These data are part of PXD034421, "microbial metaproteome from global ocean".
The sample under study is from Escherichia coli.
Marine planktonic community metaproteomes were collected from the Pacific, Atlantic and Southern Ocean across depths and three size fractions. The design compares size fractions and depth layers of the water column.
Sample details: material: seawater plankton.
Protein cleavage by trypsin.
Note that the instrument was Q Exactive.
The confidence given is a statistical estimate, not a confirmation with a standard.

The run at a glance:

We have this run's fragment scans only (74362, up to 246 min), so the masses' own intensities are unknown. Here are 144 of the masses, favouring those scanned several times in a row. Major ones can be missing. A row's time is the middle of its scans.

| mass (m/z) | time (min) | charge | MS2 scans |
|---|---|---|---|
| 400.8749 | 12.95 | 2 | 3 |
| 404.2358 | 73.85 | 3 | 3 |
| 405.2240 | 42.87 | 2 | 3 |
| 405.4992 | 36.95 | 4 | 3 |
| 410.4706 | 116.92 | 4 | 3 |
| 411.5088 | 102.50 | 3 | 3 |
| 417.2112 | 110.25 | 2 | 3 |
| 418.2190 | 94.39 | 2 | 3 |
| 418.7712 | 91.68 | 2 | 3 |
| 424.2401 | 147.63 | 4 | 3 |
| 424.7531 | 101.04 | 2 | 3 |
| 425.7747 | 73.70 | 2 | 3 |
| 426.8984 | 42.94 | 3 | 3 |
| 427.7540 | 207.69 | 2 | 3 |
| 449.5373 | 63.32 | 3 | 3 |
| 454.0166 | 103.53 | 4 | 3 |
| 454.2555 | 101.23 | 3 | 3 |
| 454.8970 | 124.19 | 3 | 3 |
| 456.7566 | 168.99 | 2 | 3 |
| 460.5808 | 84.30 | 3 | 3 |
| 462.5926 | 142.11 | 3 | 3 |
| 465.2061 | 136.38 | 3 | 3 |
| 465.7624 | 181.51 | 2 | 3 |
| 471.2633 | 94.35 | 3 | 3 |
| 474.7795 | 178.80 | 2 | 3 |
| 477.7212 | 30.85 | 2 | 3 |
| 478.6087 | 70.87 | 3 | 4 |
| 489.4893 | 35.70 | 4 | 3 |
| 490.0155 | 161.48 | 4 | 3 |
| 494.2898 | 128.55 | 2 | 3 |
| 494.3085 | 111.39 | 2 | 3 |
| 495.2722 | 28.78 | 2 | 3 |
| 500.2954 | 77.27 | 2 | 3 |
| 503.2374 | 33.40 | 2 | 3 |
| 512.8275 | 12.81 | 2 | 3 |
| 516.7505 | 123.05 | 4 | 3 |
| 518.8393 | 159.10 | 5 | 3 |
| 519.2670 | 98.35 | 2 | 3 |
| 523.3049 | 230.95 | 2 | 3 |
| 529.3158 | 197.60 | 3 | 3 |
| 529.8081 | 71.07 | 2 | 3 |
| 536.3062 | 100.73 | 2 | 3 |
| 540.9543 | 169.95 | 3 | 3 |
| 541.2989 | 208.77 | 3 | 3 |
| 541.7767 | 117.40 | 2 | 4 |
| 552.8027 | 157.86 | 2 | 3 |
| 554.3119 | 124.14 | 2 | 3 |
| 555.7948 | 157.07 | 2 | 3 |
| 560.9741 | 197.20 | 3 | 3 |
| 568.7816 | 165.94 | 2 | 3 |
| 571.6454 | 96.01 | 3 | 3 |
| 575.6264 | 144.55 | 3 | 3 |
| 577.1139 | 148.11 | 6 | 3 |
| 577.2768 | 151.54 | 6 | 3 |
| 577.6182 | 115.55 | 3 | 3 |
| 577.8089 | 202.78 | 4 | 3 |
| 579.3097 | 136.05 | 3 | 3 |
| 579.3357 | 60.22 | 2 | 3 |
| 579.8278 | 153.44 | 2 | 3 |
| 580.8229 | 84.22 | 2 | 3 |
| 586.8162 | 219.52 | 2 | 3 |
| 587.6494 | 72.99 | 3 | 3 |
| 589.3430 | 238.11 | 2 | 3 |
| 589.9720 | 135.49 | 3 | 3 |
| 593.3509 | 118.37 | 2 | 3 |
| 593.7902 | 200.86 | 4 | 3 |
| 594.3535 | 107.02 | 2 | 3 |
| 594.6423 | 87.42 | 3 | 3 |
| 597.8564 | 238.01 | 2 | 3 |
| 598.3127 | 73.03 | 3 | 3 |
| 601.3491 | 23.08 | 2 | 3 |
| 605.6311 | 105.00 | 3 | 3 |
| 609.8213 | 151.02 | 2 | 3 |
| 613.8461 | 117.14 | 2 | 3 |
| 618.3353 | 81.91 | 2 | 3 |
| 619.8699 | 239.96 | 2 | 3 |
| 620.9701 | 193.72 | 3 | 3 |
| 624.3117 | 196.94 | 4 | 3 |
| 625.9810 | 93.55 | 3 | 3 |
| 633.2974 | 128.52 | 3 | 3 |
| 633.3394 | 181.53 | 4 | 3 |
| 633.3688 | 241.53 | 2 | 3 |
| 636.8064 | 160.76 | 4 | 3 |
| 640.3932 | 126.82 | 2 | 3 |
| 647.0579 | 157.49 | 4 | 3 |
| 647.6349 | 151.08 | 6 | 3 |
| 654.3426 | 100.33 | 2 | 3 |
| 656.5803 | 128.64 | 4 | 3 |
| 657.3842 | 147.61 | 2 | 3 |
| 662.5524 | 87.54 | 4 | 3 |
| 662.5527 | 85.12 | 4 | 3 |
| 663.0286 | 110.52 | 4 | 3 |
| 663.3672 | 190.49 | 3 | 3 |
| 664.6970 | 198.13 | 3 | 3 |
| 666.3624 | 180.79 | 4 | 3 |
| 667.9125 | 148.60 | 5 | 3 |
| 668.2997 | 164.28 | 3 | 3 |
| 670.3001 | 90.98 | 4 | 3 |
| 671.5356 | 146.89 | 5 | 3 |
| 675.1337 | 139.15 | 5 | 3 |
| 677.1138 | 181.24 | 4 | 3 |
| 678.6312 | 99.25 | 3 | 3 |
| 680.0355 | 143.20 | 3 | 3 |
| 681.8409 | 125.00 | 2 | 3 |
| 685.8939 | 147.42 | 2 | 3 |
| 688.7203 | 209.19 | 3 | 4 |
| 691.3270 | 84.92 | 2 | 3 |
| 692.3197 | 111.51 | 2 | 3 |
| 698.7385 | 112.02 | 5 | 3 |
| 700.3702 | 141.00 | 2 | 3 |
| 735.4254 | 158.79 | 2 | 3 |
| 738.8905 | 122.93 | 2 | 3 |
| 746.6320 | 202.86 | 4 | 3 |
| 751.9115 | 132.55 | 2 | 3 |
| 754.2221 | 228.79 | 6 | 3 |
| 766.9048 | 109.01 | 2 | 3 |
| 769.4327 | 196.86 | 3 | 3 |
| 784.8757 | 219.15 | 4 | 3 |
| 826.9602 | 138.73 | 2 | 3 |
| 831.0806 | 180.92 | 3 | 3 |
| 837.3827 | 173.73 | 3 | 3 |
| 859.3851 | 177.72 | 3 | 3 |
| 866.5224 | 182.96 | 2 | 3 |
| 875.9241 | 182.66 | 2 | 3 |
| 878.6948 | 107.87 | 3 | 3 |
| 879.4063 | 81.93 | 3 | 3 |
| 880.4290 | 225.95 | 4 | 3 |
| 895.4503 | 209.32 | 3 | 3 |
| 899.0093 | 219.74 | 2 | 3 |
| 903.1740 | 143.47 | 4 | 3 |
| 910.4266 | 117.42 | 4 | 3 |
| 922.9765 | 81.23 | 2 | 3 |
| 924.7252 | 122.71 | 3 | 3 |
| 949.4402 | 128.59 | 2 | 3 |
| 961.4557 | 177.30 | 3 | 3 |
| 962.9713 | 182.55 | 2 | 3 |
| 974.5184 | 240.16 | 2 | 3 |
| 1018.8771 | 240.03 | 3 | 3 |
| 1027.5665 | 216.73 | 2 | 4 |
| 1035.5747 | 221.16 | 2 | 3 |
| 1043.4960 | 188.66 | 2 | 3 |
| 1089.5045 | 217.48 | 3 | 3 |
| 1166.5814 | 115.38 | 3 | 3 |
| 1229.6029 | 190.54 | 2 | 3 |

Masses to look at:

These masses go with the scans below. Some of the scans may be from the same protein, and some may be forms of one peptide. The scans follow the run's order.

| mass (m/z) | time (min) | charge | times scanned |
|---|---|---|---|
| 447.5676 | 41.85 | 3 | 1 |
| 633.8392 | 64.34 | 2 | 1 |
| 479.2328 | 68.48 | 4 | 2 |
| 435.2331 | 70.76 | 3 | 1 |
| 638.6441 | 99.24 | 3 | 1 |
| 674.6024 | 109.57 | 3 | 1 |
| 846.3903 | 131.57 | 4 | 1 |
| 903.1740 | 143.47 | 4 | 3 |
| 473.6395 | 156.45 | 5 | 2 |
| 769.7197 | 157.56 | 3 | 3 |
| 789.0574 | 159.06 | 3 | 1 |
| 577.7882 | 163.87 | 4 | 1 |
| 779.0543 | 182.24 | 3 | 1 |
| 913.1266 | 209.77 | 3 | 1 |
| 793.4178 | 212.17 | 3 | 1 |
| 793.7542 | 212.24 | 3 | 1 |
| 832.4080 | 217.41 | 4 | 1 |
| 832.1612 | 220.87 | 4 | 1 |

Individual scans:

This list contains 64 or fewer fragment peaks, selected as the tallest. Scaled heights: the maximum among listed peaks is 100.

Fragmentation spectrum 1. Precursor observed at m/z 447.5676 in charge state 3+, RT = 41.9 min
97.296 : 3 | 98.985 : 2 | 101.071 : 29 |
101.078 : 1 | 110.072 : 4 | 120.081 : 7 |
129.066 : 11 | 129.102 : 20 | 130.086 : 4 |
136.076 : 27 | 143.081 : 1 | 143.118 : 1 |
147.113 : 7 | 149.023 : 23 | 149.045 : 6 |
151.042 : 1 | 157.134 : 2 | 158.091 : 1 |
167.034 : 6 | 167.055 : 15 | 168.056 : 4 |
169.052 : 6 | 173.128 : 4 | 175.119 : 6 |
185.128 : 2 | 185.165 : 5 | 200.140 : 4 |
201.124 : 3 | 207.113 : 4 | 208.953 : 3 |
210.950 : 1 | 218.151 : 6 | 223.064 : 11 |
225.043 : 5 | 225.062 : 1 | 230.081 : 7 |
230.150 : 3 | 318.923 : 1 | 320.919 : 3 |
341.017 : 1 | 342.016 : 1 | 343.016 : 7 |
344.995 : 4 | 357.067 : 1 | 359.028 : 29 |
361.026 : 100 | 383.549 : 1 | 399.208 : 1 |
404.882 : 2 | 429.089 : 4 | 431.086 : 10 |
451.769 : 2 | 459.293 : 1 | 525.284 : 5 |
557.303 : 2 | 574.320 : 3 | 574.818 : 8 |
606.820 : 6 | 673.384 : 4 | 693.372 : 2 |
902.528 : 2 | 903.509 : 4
Peaks accounted for:
| m/z | ion |
|---|---|
| 147.113 | y1 |
| 218.151 | y2 |
| 459.293 | y4 |
| 230.150 | y4^2+ |
| 574.320 | y5 |
| 673.384 | y6 |
| 902.528 | y8 |
| 451.769 | y8^2+ |
| 525.284 | y9^2+ |
| 606.820 | y10^2+ |
| 404.882 | y10^3+ |
| 129.066 | b2 |
| 129.102 | y1-18 |
| 130.086 | y1-17 |
| 200.140 | y2-18 |
| 201.124 | y2-17 |
| 574.818 | y10-64^2+ |
| 101.071 | a2 |
| 136.076 | immonium Y |
Interpretation: GAYM[Oxidation]TKVDLQAK (0.99)

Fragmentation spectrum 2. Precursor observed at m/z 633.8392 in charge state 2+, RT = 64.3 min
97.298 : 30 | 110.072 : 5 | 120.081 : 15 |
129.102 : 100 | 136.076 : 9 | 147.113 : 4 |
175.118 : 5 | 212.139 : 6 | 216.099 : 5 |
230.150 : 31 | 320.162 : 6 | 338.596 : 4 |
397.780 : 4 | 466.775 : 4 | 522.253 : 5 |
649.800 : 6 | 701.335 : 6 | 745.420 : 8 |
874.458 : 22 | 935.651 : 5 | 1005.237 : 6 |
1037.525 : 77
Peaks accounted for:
| m/z | ion |
|---|---|
| 175.118 | y1 |
| 745.420 | y6 |
| 874.458 | y7 |
| 1037.525 | y8 |
| 230.150 | b2 |
| 522.253 | b4 |
| 212.139 | b2-18 |
| 136.076 | immonium Y |
Interpretation: TKYETELNLR (0.85)

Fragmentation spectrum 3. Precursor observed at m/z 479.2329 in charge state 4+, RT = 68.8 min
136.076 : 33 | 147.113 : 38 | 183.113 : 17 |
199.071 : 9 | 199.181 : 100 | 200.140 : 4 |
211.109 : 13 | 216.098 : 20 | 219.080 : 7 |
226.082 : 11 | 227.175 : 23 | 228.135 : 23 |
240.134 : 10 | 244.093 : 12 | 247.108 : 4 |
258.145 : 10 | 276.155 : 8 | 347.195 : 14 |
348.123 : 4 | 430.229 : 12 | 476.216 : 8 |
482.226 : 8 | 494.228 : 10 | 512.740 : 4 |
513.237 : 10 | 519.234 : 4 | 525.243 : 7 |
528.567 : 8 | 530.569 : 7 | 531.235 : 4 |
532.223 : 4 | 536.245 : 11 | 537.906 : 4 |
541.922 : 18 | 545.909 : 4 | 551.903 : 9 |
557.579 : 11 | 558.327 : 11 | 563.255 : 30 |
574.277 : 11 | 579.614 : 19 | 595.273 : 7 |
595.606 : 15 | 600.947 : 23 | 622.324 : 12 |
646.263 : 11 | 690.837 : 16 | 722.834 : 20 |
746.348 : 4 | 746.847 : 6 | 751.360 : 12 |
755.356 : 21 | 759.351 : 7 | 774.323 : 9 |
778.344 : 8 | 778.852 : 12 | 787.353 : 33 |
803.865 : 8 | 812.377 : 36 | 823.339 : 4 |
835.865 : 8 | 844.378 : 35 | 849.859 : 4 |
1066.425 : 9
Peaks accounted for:
| m/z | ion |
|---|---|
| 147.113 | y1 |
| 276.155 | y2 |
| 347.195 | y3 |
| 494.228 | y4 |
| 622.324 | y5 |
| 751.360 | y6 |
| 722.834 | y11^2+ |
| 482.226 | y11^3+ |
| 787.353 | y12^2+ |
| 525.243 | y12^3+ |
| 844.378 | y13^2+ |
| 563.255 | y13^3+ |
| 600.947 | y14^3+ |
| 227.175 | b2 |
| 258.145 | y2-18 |
| 430.229 | y4-64 |
| 476.216 | y4-18 |
| 558.327 | y5-64 |
| 512.740 | y8-18^2+ |
| 513.237 | y8-17^2+ |
| 690.837 | y11-64^2+ |
| 755.356 | y12-64^2+ |
| 778.344 | y12-18^2+ |
| 812.377 | y13-64^2+ |
| 835.865 | y13-17^2+ |
| 199.181 | a2 |
| 200.140 | internal-LN-28 |
| 216.098 | internal-NE-28 |
| 219.080 | internal-M[Oxidation]A |
| 226.082 | internal-NE-18 |
| 228.135 | internal-LN |
| 244.093 | internal-NE |
| 348.123 | internal-M[Oxidation]AE |
| 531.235 | internal-NEMR |
| 136.076 | immonium Y |
| 778.852 | y12-18^2+ 13C |
Interpretation: ILNEMRDQYEKM[Oxidation]AEK (0.99)

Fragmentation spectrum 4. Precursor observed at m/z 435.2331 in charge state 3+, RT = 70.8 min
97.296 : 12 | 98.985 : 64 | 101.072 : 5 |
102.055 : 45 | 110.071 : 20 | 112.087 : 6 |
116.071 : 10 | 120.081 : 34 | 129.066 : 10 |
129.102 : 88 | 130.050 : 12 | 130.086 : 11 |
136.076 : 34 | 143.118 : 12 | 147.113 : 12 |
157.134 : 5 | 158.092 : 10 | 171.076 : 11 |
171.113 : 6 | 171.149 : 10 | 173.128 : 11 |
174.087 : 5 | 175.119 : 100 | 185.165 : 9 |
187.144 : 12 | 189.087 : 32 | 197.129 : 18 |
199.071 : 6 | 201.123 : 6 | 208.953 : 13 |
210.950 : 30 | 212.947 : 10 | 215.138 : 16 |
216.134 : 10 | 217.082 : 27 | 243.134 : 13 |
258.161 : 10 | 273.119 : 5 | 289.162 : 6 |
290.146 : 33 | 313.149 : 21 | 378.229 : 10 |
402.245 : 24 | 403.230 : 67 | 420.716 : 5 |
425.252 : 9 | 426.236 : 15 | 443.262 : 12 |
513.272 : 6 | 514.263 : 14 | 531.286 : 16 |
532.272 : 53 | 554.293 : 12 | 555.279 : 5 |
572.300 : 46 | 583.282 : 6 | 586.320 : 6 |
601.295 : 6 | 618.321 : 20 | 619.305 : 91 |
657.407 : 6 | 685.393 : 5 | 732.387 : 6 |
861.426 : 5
Peaks accounted for:
| m/z | ion |
|---|---|
| 175.119 | y1 |
| 290.146 | y2 |
| 403.230 | y3 |
| 532.272 | y4 |
| 619.305 | y5 |
| 732.387 | y6 |
| 861.426 | y7 |
| 443.262 | b4 |
| 572.300 | b5 |
| 685.393 | b6 |
| 158.092 | y1-17 |
| 273.119 | y2-17 |
| 514.263 | y4-18 |
| 601.295 | y5-18 |
| 586.320 | y10-18^2+ |
| 313.149 | b3-17 |
| 425.252 | b4-18 |
| 426.236 | b4-17 |
| 554.293 | b5-18 |
| 555.279 | b5-17 |
| 174.087 | a2 |
| 173.128 | internal-IS-28 |
| 189.087 | internal-SE-28 |
| 199.071 | internal-SE-18 |
| 201.123 | internal-IS |
| 215.138 | internal-IE-28 |
| 216.134 | internal-SK |
| 217.082 | internal-SE |
| 243.134 | internal-IE |
| 102.055 | immonium E |
| 112.087 | immonium R-17 |
Interpretation: NSKIEISELN[Deamidated]R (0.99)

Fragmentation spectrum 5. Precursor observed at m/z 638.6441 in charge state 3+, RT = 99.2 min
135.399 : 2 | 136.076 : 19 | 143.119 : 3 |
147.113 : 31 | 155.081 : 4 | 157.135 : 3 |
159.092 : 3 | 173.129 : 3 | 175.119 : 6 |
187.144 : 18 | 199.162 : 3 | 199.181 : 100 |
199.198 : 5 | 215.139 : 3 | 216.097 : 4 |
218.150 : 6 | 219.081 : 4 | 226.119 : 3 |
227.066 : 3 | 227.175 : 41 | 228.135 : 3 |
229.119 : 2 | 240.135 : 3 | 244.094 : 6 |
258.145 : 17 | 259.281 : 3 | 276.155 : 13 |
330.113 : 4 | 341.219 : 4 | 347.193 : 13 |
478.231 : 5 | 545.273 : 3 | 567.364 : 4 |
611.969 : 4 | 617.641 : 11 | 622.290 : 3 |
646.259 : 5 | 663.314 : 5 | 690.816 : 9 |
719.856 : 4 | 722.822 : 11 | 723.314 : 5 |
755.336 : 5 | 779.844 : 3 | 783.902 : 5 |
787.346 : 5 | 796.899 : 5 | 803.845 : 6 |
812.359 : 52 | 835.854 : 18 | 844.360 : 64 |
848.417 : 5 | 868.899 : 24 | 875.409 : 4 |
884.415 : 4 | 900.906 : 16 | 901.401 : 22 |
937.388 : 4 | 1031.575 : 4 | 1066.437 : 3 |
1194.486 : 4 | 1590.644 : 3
The same neutral mass as scan 3, in a different charge state, but 30 min later. A modification may sit on another residue here, which would move the fragments between the two sites. Recurring here: that scan's b2, y1, y2, y3, y11^2+, y12^2+ and y13^2+.
Peaks accounted for:
| m/z | ion |
|---|---|
| 147.113 | y1 |
| 276.155 | y2 |
| 347.193 | y3 |
| 478.231 | y4 |
| 722.822 | y11^2+ |
| 787.346 | y12^2+ |
| 844.360 | y13^2+ |
| 900.906 | y14^2+ |
| 227.175 | b2 |
| 341.219 | b3 |
| 884.415 | b14^2+ |
| 258.145 | y2-18 |
| 835.854 | y13-17^2+ |
| 875.409 | b14-18^2+ |
| 199.181 | a2 |
| 216.097 | internal-NE-28 |
| 228.135 | internal-LN |
| 244.094 | internal-NE |
| 136.076 | immonium Y |
| 901.401 | y14^2+ 13C |
Interpretation: ILNEM[Oxidation]RDQYEKMAEK (0.95)

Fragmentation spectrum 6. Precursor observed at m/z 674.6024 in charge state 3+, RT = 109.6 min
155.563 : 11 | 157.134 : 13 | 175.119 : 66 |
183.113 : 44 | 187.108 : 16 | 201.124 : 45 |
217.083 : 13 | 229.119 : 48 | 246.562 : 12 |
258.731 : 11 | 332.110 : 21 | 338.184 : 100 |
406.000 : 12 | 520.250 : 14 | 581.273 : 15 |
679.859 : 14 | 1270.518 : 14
Peaks accounted for: -
Interpretation: no reliable match

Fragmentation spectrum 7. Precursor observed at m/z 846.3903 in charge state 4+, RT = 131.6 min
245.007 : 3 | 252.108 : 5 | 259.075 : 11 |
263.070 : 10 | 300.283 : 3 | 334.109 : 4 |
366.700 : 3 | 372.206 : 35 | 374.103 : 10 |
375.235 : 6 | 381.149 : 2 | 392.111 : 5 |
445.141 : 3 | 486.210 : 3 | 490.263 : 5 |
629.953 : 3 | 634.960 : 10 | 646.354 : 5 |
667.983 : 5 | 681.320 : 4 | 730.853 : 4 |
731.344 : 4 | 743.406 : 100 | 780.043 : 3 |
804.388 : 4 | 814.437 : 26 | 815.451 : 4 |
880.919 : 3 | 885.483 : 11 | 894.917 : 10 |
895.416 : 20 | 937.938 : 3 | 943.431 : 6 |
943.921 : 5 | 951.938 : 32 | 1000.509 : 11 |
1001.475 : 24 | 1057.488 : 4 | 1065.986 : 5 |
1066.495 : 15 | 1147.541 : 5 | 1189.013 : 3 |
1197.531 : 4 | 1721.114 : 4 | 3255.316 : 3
Peaks accounted for:
| m/z | ion |
|---|---|
| 375.235 | y3 |
| 490.263 | y4 |
| 646.354 | y6 |
| 743.406 | y7 |
| 372.206 | y7^2+ |
| 814.437 | y8 |
| 885.483 | y9 |
| 1000.509 | y10 |
| 1147.541 | y11 |
| 880.919 | y16^2+ |
| 937.938 | y18^2+ |
| 1001.475 | y28^3+ |
| 252.108 | b2 |
| 381.149 | b3 |
| 263.070 | internal-M[Oxidation]D |
| 334.109 | internal-E[Carbamidomethyl]M[Oxidation] |
Interpretation: NHEEEMNALRGQVGGDVNVE[Carbamidomethyl]M[Oxidation]DAAPGVDLSR (0.15) / NHEEEMNALRGQVGGD[Carbamidomethyl]VNVEM[Oxidation]DAAPGVDLSR (0.10) / NHEEEM[Carbamidomethyl]NALRGQVGGDVNVEM[Oxidation]DAAPGVDLSR (0.05)

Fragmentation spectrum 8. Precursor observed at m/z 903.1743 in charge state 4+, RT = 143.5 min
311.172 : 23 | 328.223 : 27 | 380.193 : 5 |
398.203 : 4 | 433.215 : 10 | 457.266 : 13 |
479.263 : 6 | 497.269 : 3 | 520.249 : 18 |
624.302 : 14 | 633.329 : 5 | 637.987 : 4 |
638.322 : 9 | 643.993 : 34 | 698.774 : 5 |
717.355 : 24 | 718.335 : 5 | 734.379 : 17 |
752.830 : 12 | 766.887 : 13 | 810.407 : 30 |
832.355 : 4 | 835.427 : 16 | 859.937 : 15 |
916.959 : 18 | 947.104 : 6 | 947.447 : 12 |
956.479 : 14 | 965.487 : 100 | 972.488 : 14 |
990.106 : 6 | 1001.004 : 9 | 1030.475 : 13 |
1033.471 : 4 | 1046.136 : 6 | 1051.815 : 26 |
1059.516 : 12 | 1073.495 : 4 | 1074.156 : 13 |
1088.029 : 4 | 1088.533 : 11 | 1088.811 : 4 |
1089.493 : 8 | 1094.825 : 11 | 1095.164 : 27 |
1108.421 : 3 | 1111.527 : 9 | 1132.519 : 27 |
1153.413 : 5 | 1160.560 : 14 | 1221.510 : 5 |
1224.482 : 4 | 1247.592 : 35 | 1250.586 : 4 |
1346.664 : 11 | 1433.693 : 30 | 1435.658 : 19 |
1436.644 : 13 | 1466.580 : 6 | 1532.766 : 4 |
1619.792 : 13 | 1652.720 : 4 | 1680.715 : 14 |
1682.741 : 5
Peaks accounted for:
| m/z | ion |
|---|---|
| 433.215 | y5 |
| 520.249 | y6 |
| 633.329 | y7 |
| 734.379 | y8 |
| 835.427 | y9 |
| 972.488 | y10 |
| 1059.516 | y11 |
| 1160.560 | y12 |
| 1247.592 | y13 |
| 624.302 | y13^2+ |
| 1346.664 | y14 |
| 1433.693 | y15 |
| 717.355 | y15^2+ |
| 1532.766 | y16 |
| 766.887 | y16^2+ |
| 1619.792 | y17 |
| 810.407 | y17^2+ |
| 859.937 | y18^2+ |
| 916.959 | y19^2+ |
| 965.487 | y20^2+ |
| 643.993 | y20^3+ |
| 1001.004 | y21^2+ |
| 1088.029 | y22^2+ |
| 1051.815 | y31^3+ |
| 1094.825 | y32^3+ |
| 328.223 | b3 |
| 457.266 | b4 |
| 1680.715 | b15 |
| 1132.519 | b21^2+ |
| 956.479 | y20-18^2+ |
| 832.355 | b15-17^2+ |
| 1652.720 | a15 |
| 311.172 | internal-PNV |
| 398.203 | internal-PNVS |
| 497.269 | internal-PNVSV |
| 1095.164 | y32^3+ 13C |
Interpretation: TLLEGEESRM[Oxidation]SGEC[Propionamide]APNVSVSVSTSHTTISGGGSR (0.90)

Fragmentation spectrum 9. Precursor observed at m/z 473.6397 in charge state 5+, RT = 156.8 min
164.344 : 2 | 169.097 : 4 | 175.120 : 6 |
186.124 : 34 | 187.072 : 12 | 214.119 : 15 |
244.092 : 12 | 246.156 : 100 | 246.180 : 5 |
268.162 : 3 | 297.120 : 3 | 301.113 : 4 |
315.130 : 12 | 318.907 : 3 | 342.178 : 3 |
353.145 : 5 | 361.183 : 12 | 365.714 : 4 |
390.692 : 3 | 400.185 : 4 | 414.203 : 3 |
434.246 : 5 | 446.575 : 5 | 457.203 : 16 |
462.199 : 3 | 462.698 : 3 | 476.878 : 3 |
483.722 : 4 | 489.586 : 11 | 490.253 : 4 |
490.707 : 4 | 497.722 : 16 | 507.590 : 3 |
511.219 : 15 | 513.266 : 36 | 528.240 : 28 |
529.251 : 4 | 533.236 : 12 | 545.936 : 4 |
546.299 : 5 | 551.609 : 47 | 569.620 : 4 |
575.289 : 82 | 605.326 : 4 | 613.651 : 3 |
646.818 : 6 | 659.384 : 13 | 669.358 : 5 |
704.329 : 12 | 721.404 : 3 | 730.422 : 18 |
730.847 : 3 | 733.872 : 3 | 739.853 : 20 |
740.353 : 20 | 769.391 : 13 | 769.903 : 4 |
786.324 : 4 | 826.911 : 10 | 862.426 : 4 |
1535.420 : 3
Peaks accounted for:
| m/z | ion |
|---|---|
| 175.120 | y1 |
| 246.156 | y2 |
| 361.183 | y3 |
| 546.299 | y4 |
| 659.384 | y5 |
| 730.422 | y6 |
| 365.714 | y6^2+ |
| 434.246 | y7^2+ |
| 605.326 | y10^2+ |
| 669.358 | y11^2+ |
| 446.575 | y11^3+ |
| 733.872 | y12^2+ |
| 489.586 | y12^3+ |
| 769.391 | y13^2+ |
| 513.266 | y13^3+ |
| 826.911 | y14^2+ |
| 551.609 | y14^3+ |
| 862.426 | y15^2+ |
| 575.289 | y15^3+ |
| 214.119 | b2 |
| 342.178 | b3 |
| 457.203 | b4 |
| 528.240 | b5 |
| 490.253 | y8-17^2+ |
| 511.219 | b5-17 |
| 740.353 | b14-18^2+ |
| 186.124 | a2 |
| 187.072 | internal-DA |
| 244.092 | internal-QD |
| 315.130 | internal-QDA |
Interpretation: NVQDAIADAEQRGEHALK[Carbamidomethyl]DAR (0.90)

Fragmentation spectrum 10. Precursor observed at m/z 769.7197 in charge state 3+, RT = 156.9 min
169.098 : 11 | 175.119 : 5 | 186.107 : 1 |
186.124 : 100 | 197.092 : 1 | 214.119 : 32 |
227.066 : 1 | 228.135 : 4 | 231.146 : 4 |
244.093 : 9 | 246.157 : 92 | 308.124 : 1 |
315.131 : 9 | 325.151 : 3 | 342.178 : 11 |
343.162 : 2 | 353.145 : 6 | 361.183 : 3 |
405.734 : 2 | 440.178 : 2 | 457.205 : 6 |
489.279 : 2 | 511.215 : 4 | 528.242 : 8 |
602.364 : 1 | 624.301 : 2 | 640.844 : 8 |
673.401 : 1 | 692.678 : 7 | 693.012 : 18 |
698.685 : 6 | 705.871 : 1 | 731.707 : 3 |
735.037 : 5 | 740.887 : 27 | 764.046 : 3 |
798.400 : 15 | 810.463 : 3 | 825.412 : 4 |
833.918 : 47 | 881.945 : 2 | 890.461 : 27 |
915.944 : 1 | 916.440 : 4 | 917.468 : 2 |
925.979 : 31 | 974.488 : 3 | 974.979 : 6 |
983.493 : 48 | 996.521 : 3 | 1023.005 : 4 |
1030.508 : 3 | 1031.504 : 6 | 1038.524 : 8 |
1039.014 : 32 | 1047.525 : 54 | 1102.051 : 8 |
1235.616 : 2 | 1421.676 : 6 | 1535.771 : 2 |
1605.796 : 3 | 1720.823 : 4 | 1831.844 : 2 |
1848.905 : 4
Relative to scan 9, this peptide measures about 57.02 Da lighter. The peaks in common include scan 9's b2, b3, b4, b5, y1, y2 and y3. Shifted by that mass, divided by the ion's charge: that scan's y4 to 489.279, y5 to 602.364, y6 to 673.401, y7^2+ to 405.734, y11^2+ to 640.844.
Peaks accounted for:
| m/z | ion |
|---|---|
| 175.119 | y1 |
| 246.157 | y2 |
| 361.183 | y3 |
| 489.279 | y4 |
| 602.364 | y5 |
| 673.401 | y6 |
| 810.463 | y7 |
| 405.734 | y7^2+ |
| 996.521 | y9 |
| 640.844 | y11^2+ |
| 740.887 | y13^2+ |
| 798.400 | y14^2+ |
| 833.918 | y15^2+ |
| 890.461 | y16^2+ |
| 925.979 | y17^2+ |
| 983.493 | y18^2+ |
| 1047.525 | y19^2+ |
| 698.685 | y19^3+ |
| 731.707 | y20^3+ |
| 214.119 | b2 |
| 342.178 | b3 |
| 457.205 | b4 |
| 528.242 | b5 |
| 1031.504 | b19^2+ |
| 825.412 | y15-17^2+ |
| 881.945 | y16-17^2+ |
| 917.468 | y17-17^2+ |
| 974.488 | y18-18^2+ |
| 974.979 | y18-17^2+ |
| 1038.524 | y19-18^2+ |
| 1039.014 | y19-17^2+ |
| 197.092 | b2-17 |
| 325.151 | b3-17 |
| 440.178 | b4-17 |
| 511.215 | b5-17 |
| 624.301 | b6-17 |
| 186.124 | a2 |
| 764.046 | precursor-17^3+ |
| 228.135 | internal-VQ |
| 244.093 | internal-QD |
| 315.131 | internal-QDA |
| 343.162 | internal-VQD |
Interpretation: NVQDAIADAEQRGEHALKDAR (0.99)

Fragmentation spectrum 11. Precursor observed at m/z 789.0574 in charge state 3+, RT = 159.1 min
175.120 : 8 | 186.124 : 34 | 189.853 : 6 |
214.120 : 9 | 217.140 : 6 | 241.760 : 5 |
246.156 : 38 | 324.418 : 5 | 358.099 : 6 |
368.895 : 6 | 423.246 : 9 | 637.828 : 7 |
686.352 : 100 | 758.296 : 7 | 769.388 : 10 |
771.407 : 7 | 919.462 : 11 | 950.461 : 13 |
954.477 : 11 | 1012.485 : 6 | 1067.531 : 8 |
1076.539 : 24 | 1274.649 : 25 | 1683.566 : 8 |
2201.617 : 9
Peaks accounted for:
| m/z | ion |
|---|---|
| 175.120 | y1 |
| 246.156 | y2 |
| 919.462 | y16^2+ |
| 1012.485 | y18^2+ |
| 1076.539 | y19^2+ |
| 214.120 | b2 |
| 1067.531 | y19-18^2+ |
| 186.124 | a2 |
Interpretation: NVQDAIADAEQRGEHALK[Carboxymethyl]DAR (0.30)

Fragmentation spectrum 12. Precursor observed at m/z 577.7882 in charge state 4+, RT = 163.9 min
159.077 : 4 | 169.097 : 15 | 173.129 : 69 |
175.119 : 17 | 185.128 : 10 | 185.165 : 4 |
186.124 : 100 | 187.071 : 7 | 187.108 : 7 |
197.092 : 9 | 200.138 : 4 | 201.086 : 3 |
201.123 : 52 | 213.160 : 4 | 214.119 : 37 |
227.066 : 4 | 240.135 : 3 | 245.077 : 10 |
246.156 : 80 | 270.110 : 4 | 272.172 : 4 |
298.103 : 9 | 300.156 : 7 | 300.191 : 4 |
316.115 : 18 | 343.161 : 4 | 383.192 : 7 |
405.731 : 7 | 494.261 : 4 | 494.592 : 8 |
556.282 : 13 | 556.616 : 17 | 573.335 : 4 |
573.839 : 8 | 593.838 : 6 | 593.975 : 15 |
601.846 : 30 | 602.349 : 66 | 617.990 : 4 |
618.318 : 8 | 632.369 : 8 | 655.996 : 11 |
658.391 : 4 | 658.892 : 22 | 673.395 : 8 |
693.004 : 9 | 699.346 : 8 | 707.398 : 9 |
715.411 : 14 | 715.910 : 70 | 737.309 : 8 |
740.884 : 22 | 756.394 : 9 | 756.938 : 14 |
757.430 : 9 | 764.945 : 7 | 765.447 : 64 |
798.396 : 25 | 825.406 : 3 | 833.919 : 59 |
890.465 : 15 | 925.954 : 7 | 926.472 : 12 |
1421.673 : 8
Compared with scan 10, this peptide measures about 0.99 Da heavier. Recurring here: that scan's y1, y2, y6, y7^2+, y13^2+, y14^2+, y15^2+ and y16^2+. Moved by the same mass: scan 10's b3 to 343.161.
Peaks accounted for:
| m/z | ion |
|---|---|
| 175.119 | y1 |
| 246.156 | y2 |
| 673.395 | y6 |
| 405.731 | y7^2+ |
| 740.884 | y13^2+ |
| 494.261 | y13^3+ |
| 798.396 | y14^2+ |
| 833.919 | y15^2+ |
| 556.282 | y15^3+ |
| 890.465 | y16^2+ |
| 593.975 | y16^3+ |
| 655.996 | y18^3+ |
| 214.119 | b2 |
| 343.161 | b3 |
| 825.406 | y15-17^2+ |
| 197.092 | b2-17 |
| 186.124 | a2 |
| 300.156 | internal-DAI |
| 316.115 | internal-Q[Deamidated]DA |
| 556.616 | y15^3+ 13C |
Interpretation: NVQ[Deamidated]DAIADAEQRGEHALKDAR (0.90) / NVQDAIADAEQRGEHALKDAR picked at isotope +1 (0.05)

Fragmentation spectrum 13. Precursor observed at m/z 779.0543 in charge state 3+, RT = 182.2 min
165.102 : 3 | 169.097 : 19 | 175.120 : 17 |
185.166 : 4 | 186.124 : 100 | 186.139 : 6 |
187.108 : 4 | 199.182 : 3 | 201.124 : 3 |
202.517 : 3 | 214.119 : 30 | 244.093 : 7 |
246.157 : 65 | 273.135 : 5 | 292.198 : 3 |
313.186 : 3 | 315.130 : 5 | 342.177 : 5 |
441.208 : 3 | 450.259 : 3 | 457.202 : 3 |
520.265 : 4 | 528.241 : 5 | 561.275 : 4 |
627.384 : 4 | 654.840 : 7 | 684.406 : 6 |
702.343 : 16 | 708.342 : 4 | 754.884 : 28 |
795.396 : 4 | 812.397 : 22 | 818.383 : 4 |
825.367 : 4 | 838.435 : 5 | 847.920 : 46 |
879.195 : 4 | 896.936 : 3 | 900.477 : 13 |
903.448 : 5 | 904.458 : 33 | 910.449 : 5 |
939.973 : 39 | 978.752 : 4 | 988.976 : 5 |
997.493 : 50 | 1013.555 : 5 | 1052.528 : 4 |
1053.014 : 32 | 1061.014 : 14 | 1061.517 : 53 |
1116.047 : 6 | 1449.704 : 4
Compared with scan 10, this peptide measures about 28.00 Da heavier. Shared peaks include scan 10's b2, b3, b4, b5, y1 and y2. Shifted by that mass, divided by the ion's charge: scan 10's y11^2+ to 654.840, y13^2+ to 754.884, y14^2+ to 812.397, y15^2+ to 847.920, y16^2+ to 904.458.
Peaks accounted for:
| m/z | ion |
|---|---|
| 175.120 | y1 |
| 246.157 | y2 |
| 654.840 | y11^2+ |
| 754.884 | y13^2+ |
| 812.397 | y14^2+ |
| 847.920 | y15^2+ |
| 904.458 | y16^2+ |
| 939.973 | y17^2+ |
| 997.493 | y18^2+ |
| 1061.517 | y19^2+ |
| 214.119 | b2 |
| 342.177 | b3 |
| 457.202 | b4 |
| 528.241 | b5 |
| 988.976 | y18-17^2+ |
| 1052.528 | y19-18^2+ |
| 1053.014 | y19-17^2+ |
| 186.124 | a2 |
| 244.093 | internal-QD |
| 315.130 | internal-QDA |
Interpretation: NVQDAIADAEQRGEHALK[Formyl]DAR (0.80)

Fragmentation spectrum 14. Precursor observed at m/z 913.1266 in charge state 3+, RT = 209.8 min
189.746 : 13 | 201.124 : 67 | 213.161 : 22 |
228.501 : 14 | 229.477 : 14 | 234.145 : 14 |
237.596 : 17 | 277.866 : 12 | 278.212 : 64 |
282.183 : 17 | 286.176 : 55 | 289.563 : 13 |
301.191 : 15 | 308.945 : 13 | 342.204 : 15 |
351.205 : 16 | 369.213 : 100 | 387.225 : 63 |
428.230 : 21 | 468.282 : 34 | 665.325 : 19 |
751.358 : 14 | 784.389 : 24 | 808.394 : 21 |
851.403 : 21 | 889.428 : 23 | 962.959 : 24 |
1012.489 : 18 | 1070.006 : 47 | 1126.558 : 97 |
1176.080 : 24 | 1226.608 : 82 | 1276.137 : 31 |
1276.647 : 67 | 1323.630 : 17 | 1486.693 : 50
Peaks accounted for:
| m/z | ion |
|---|---|
| 234.145 | y2 |
| 665.325 | y6 |
| 851.403 | y8 |
| 1323.630 | y12 |
| 1486.693 | y13 |
| 889.428 | y15^2+ |
| 962.959 | y16^2+ |
| 1012.489 | y17^2+ |
| 1070.006 | y18^2+ |
| 1126.558 | y19^2+ |
| 1176.080 | y20^2+ |
| 1226.608 | y21^2+ |
| 1276.137 | y22^2+ |
| 286.176 | b3 |
| 387.225 | b4 |
| 369.213 | b4-18 |
| 468.282 | b5-18 |
| 201.124 | internal-VT |
| 213.161 | internal-VI |
| 1276.647 | y22^2+ 13C |
Interpretation: SVVTVIDVFYKYTKQDGEC[Carbamidomethyl]GTLSK (0.99)

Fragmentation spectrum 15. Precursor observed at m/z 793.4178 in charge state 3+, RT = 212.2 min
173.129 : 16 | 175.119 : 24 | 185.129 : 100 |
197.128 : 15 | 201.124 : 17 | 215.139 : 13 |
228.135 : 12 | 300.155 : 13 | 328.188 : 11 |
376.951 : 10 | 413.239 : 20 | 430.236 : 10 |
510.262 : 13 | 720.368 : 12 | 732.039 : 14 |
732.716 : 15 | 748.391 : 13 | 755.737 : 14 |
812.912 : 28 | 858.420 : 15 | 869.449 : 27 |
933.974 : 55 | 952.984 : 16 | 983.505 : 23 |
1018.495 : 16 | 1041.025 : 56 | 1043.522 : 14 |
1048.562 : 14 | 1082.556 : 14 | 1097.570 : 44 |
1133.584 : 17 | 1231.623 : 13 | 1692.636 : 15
Peaks accounted for:
| m/z | ion |
|---|---|
| 175.119 | y1 |
| 812.912 | y13^2+ |
| 869.449 | y14^2+ |
| 933.974 | y15^2+ |
| 983.505 | y16^2+ |
| 1041.025 | y17^2+ |
| 1097.570 | y18^2+ |
| 185.129 | b2 |
| 413.239 | b4 |
| 300.155 | internal-ALD |
| 328.188 | internal-LDV |
Interpretation: LALDVEIATYRKLLEGEEC[Carbamidomethyl]R (0.90)

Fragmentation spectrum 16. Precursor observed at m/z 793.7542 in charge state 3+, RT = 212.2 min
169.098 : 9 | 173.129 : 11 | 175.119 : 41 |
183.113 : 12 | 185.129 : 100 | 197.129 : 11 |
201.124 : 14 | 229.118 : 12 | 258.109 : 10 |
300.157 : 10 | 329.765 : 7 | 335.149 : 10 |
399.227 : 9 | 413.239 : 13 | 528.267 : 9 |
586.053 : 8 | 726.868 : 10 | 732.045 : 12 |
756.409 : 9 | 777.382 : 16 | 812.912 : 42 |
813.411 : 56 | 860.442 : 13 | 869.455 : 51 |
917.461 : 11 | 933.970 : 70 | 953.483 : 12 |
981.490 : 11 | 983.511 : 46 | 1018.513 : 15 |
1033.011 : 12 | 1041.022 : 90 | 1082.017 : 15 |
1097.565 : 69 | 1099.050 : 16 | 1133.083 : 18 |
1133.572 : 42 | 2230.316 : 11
Peaks accounted for:
| m/z | ion |
|---|---|
| 175.119 | y1 |
| 335.149 | y2 |
| 1133.572 | y9 |
| 726.868 | y11^2+ |
| 812.912 | y13^2+ |
| 869.455 | y14^2+ |
| 933.970 | y15^2+ |
| 983.511 | y16^2+ |
| 1041.022 | y17^2+ |
| 1097.565 | y18^2+ |
| 732.045 | y18^3+ |
| 1133.083 | y19^2+ |
| 185.129 | b2 |
| 413.239 | b4 |
| 860.442 | y14-18^2+ |
| 201.124 | internal-LD-28 |
| 229.118 | internal-LD |
| 300.157 | internal-ALD |
| 399.227 | internal-ALDV |
| 813.411 | y13^2+ 13C |
Interpretation: LALDVEIATYRKLLEGEEC[Carbamidomethyl]R picked at isotope +1 (0.99)

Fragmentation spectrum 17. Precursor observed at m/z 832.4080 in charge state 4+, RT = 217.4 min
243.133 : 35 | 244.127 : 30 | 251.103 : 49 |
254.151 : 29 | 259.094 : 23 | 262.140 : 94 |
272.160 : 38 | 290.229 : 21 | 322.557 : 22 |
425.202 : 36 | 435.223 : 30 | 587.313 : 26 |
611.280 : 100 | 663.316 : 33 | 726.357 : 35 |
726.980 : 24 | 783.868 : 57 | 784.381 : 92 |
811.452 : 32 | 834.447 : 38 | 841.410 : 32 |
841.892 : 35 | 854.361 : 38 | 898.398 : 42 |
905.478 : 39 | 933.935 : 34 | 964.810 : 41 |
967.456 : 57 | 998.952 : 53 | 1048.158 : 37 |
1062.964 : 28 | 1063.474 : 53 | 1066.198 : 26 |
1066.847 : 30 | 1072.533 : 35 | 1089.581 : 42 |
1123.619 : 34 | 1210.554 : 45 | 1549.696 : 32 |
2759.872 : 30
Peaks accounted for:
| m/z | ion |
|---|---|
| 262.140 | y2 |
| 425.202 | y3 |
| 611.280 | y4 |
| 854.361 | y6 |
| 967.456 | y7 |
| 726.357 | y11^2+ |
| 783.868 | y12^2+ |
| 898.398 | y14^2+ |
| 933.935 | y15^2+ |
| 1062.964 | y17^2+ |
| 964.810 | y24^3+ |
| 1048.158 | y26^3+ |
| 272.160 | b3 |
| 435.223 | b4 |
| 1089.581 | b10 |
| 244.127 | y2-18 |
| 1549.696 | y12-17 |
| 1210.554 | y20-17^2+ |
| 254.151 | b3-18 |
| 243.133 | internal-LE |
| 251.103 | internal-SY |
| 259.094 | internal-EE |
| 1063.474 | y17^2+ 13C |
Interpretation: LASYLDKVQALEEANN[Deamidated]DLENKIQDWYDK (0.70) / LASYLDKVQALEEAN[Deamidated]NDLENKIQDWYDK (0.25)

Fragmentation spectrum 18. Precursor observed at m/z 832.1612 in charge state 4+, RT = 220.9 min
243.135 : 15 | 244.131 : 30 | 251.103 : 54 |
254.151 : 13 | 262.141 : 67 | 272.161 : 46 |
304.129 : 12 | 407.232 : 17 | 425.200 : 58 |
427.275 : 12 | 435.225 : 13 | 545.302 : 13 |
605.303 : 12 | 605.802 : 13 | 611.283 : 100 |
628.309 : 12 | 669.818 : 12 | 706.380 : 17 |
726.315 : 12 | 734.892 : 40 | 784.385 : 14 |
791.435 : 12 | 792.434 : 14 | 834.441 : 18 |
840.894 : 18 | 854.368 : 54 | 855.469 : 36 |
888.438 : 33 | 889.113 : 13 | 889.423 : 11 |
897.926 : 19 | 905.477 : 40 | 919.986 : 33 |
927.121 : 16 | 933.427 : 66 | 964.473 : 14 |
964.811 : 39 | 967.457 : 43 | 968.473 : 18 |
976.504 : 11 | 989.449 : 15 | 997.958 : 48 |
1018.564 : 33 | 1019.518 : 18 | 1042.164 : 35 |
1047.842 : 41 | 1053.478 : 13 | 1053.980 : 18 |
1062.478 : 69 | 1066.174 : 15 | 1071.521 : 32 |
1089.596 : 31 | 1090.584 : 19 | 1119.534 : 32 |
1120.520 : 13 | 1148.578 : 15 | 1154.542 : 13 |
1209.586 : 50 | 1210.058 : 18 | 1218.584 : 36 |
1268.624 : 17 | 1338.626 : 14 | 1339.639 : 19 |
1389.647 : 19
Peaks accounted for:
| m/z | ion |
|---|---|
| 262.141 | y2 |
| 425.200 | y3 |
| 611.283 | y4 |
| 726.315 | y5 |
| 854.368 | y6 |
| 967.457 | y7 |
| 1209.586 | y9 |
| 605.303 | y9^2+ |
| 1338.626 | y10 |
| 669.818 | y10^2+ |
| 840.894 | y13^2+ |
| 897.926 | y14^2+ |
| 933.427 | y15^2+ |
| 997.958 | y16^2+ |
| 1062.478 | y17^2+ |
| 1154.542 | y19^2+ |
| 1218.584 | y20^2+ |
| 888.438 | y22^3+ |
| 1389.647 | y23^2+ |
| 964.473 | y24^3+ |
| 1047.842 | y26^3+ |
| 1071.521 | y27^3+ |
| 272.161 | b3 |
| 435.225 | b4 |
| 791.435 | b7 |
| 1018.564 | b9 |
| 1089.596 | b10 |
| 545.302 | b10^2+ |
| 244.131 | y2-18 |
| 989.449 | y16-17^2+ |
| 1053.478 | y17-18^2+ |
| 1053.980 | y17-17^2+ |
| 1210.058 | y20-17^2+ |
| 254.151 | b3-18 |
| 407.232 | a4 |
| 243.135 | internal-LE |
| 251.103 | internal-SY |
| 605.802 | y9^2+ 13C |
| 964.811 | y24^3+ 13C |
| 1339.639 | y10 13C |
Interpretation: LASYLDKVQALEEANNDLENKIQDWYDK (0.99)

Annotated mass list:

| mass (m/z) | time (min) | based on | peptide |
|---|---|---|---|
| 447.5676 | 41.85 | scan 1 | GAYM[Oxidation]TKVDLQAK |
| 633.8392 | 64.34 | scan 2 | TKYETELNLR |
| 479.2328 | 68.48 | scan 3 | ILNEMRDQYEKM[Oxidation]AEK |
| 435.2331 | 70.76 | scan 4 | NSKIEISELN[Deamidated]R |
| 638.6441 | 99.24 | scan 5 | ILNEM[Oxidation]RDQYEKMAEK |
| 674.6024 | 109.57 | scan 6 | unknown |
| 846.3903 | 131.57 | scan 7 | NHEEEMNALRGQVGGDVNVE[Carbamidomethyl]M[Oxidation]DAAPGVDLSR (only a guess) |
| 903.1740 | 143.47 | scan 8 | TLLEGEESRM[Oxidation]SGEC[Propionamide]APNVSVSVSTSHTTISGGGSR |
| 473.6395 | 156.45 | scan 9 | NVQDAIADAEQRGEHALK[Carbamidomethyl]DAR |
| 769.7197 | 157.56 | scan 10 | NVQDAIADAEQRGEHALKDAR |
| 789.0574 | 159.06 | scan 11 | NVQDAIADAEQRGEHALK[Carboxymethyl]DAR (only a guess) |
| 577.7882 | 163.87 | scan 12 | NVQ[Deamidated]DAIADAEQRGEHALKDAR |
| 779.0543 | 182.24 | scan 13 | NVQDAIADAEQRGEHALK[Formyl]DAR (uncertain) |
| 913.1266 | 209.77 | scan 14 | SVVTVIDVFYKYTKQDGEC[Carbamidomethyl]GTLSK |
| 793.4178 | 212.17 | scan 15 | LALDVEIATYRKLLEGEEC[Carbamidomethyl]R |
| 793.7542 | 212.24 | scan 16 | LALDVEIATYRKLLEGEEC[Carbamidomethyl]R picked at isotope +1 |
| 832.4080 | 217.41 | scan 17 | LASYLDKVQALEEANN[Deamidated]DLENKIQDWYDK (site uncertain) |
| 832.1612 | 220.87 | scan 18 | LASYLDKVQALEEANNDLENKIQDWYDK |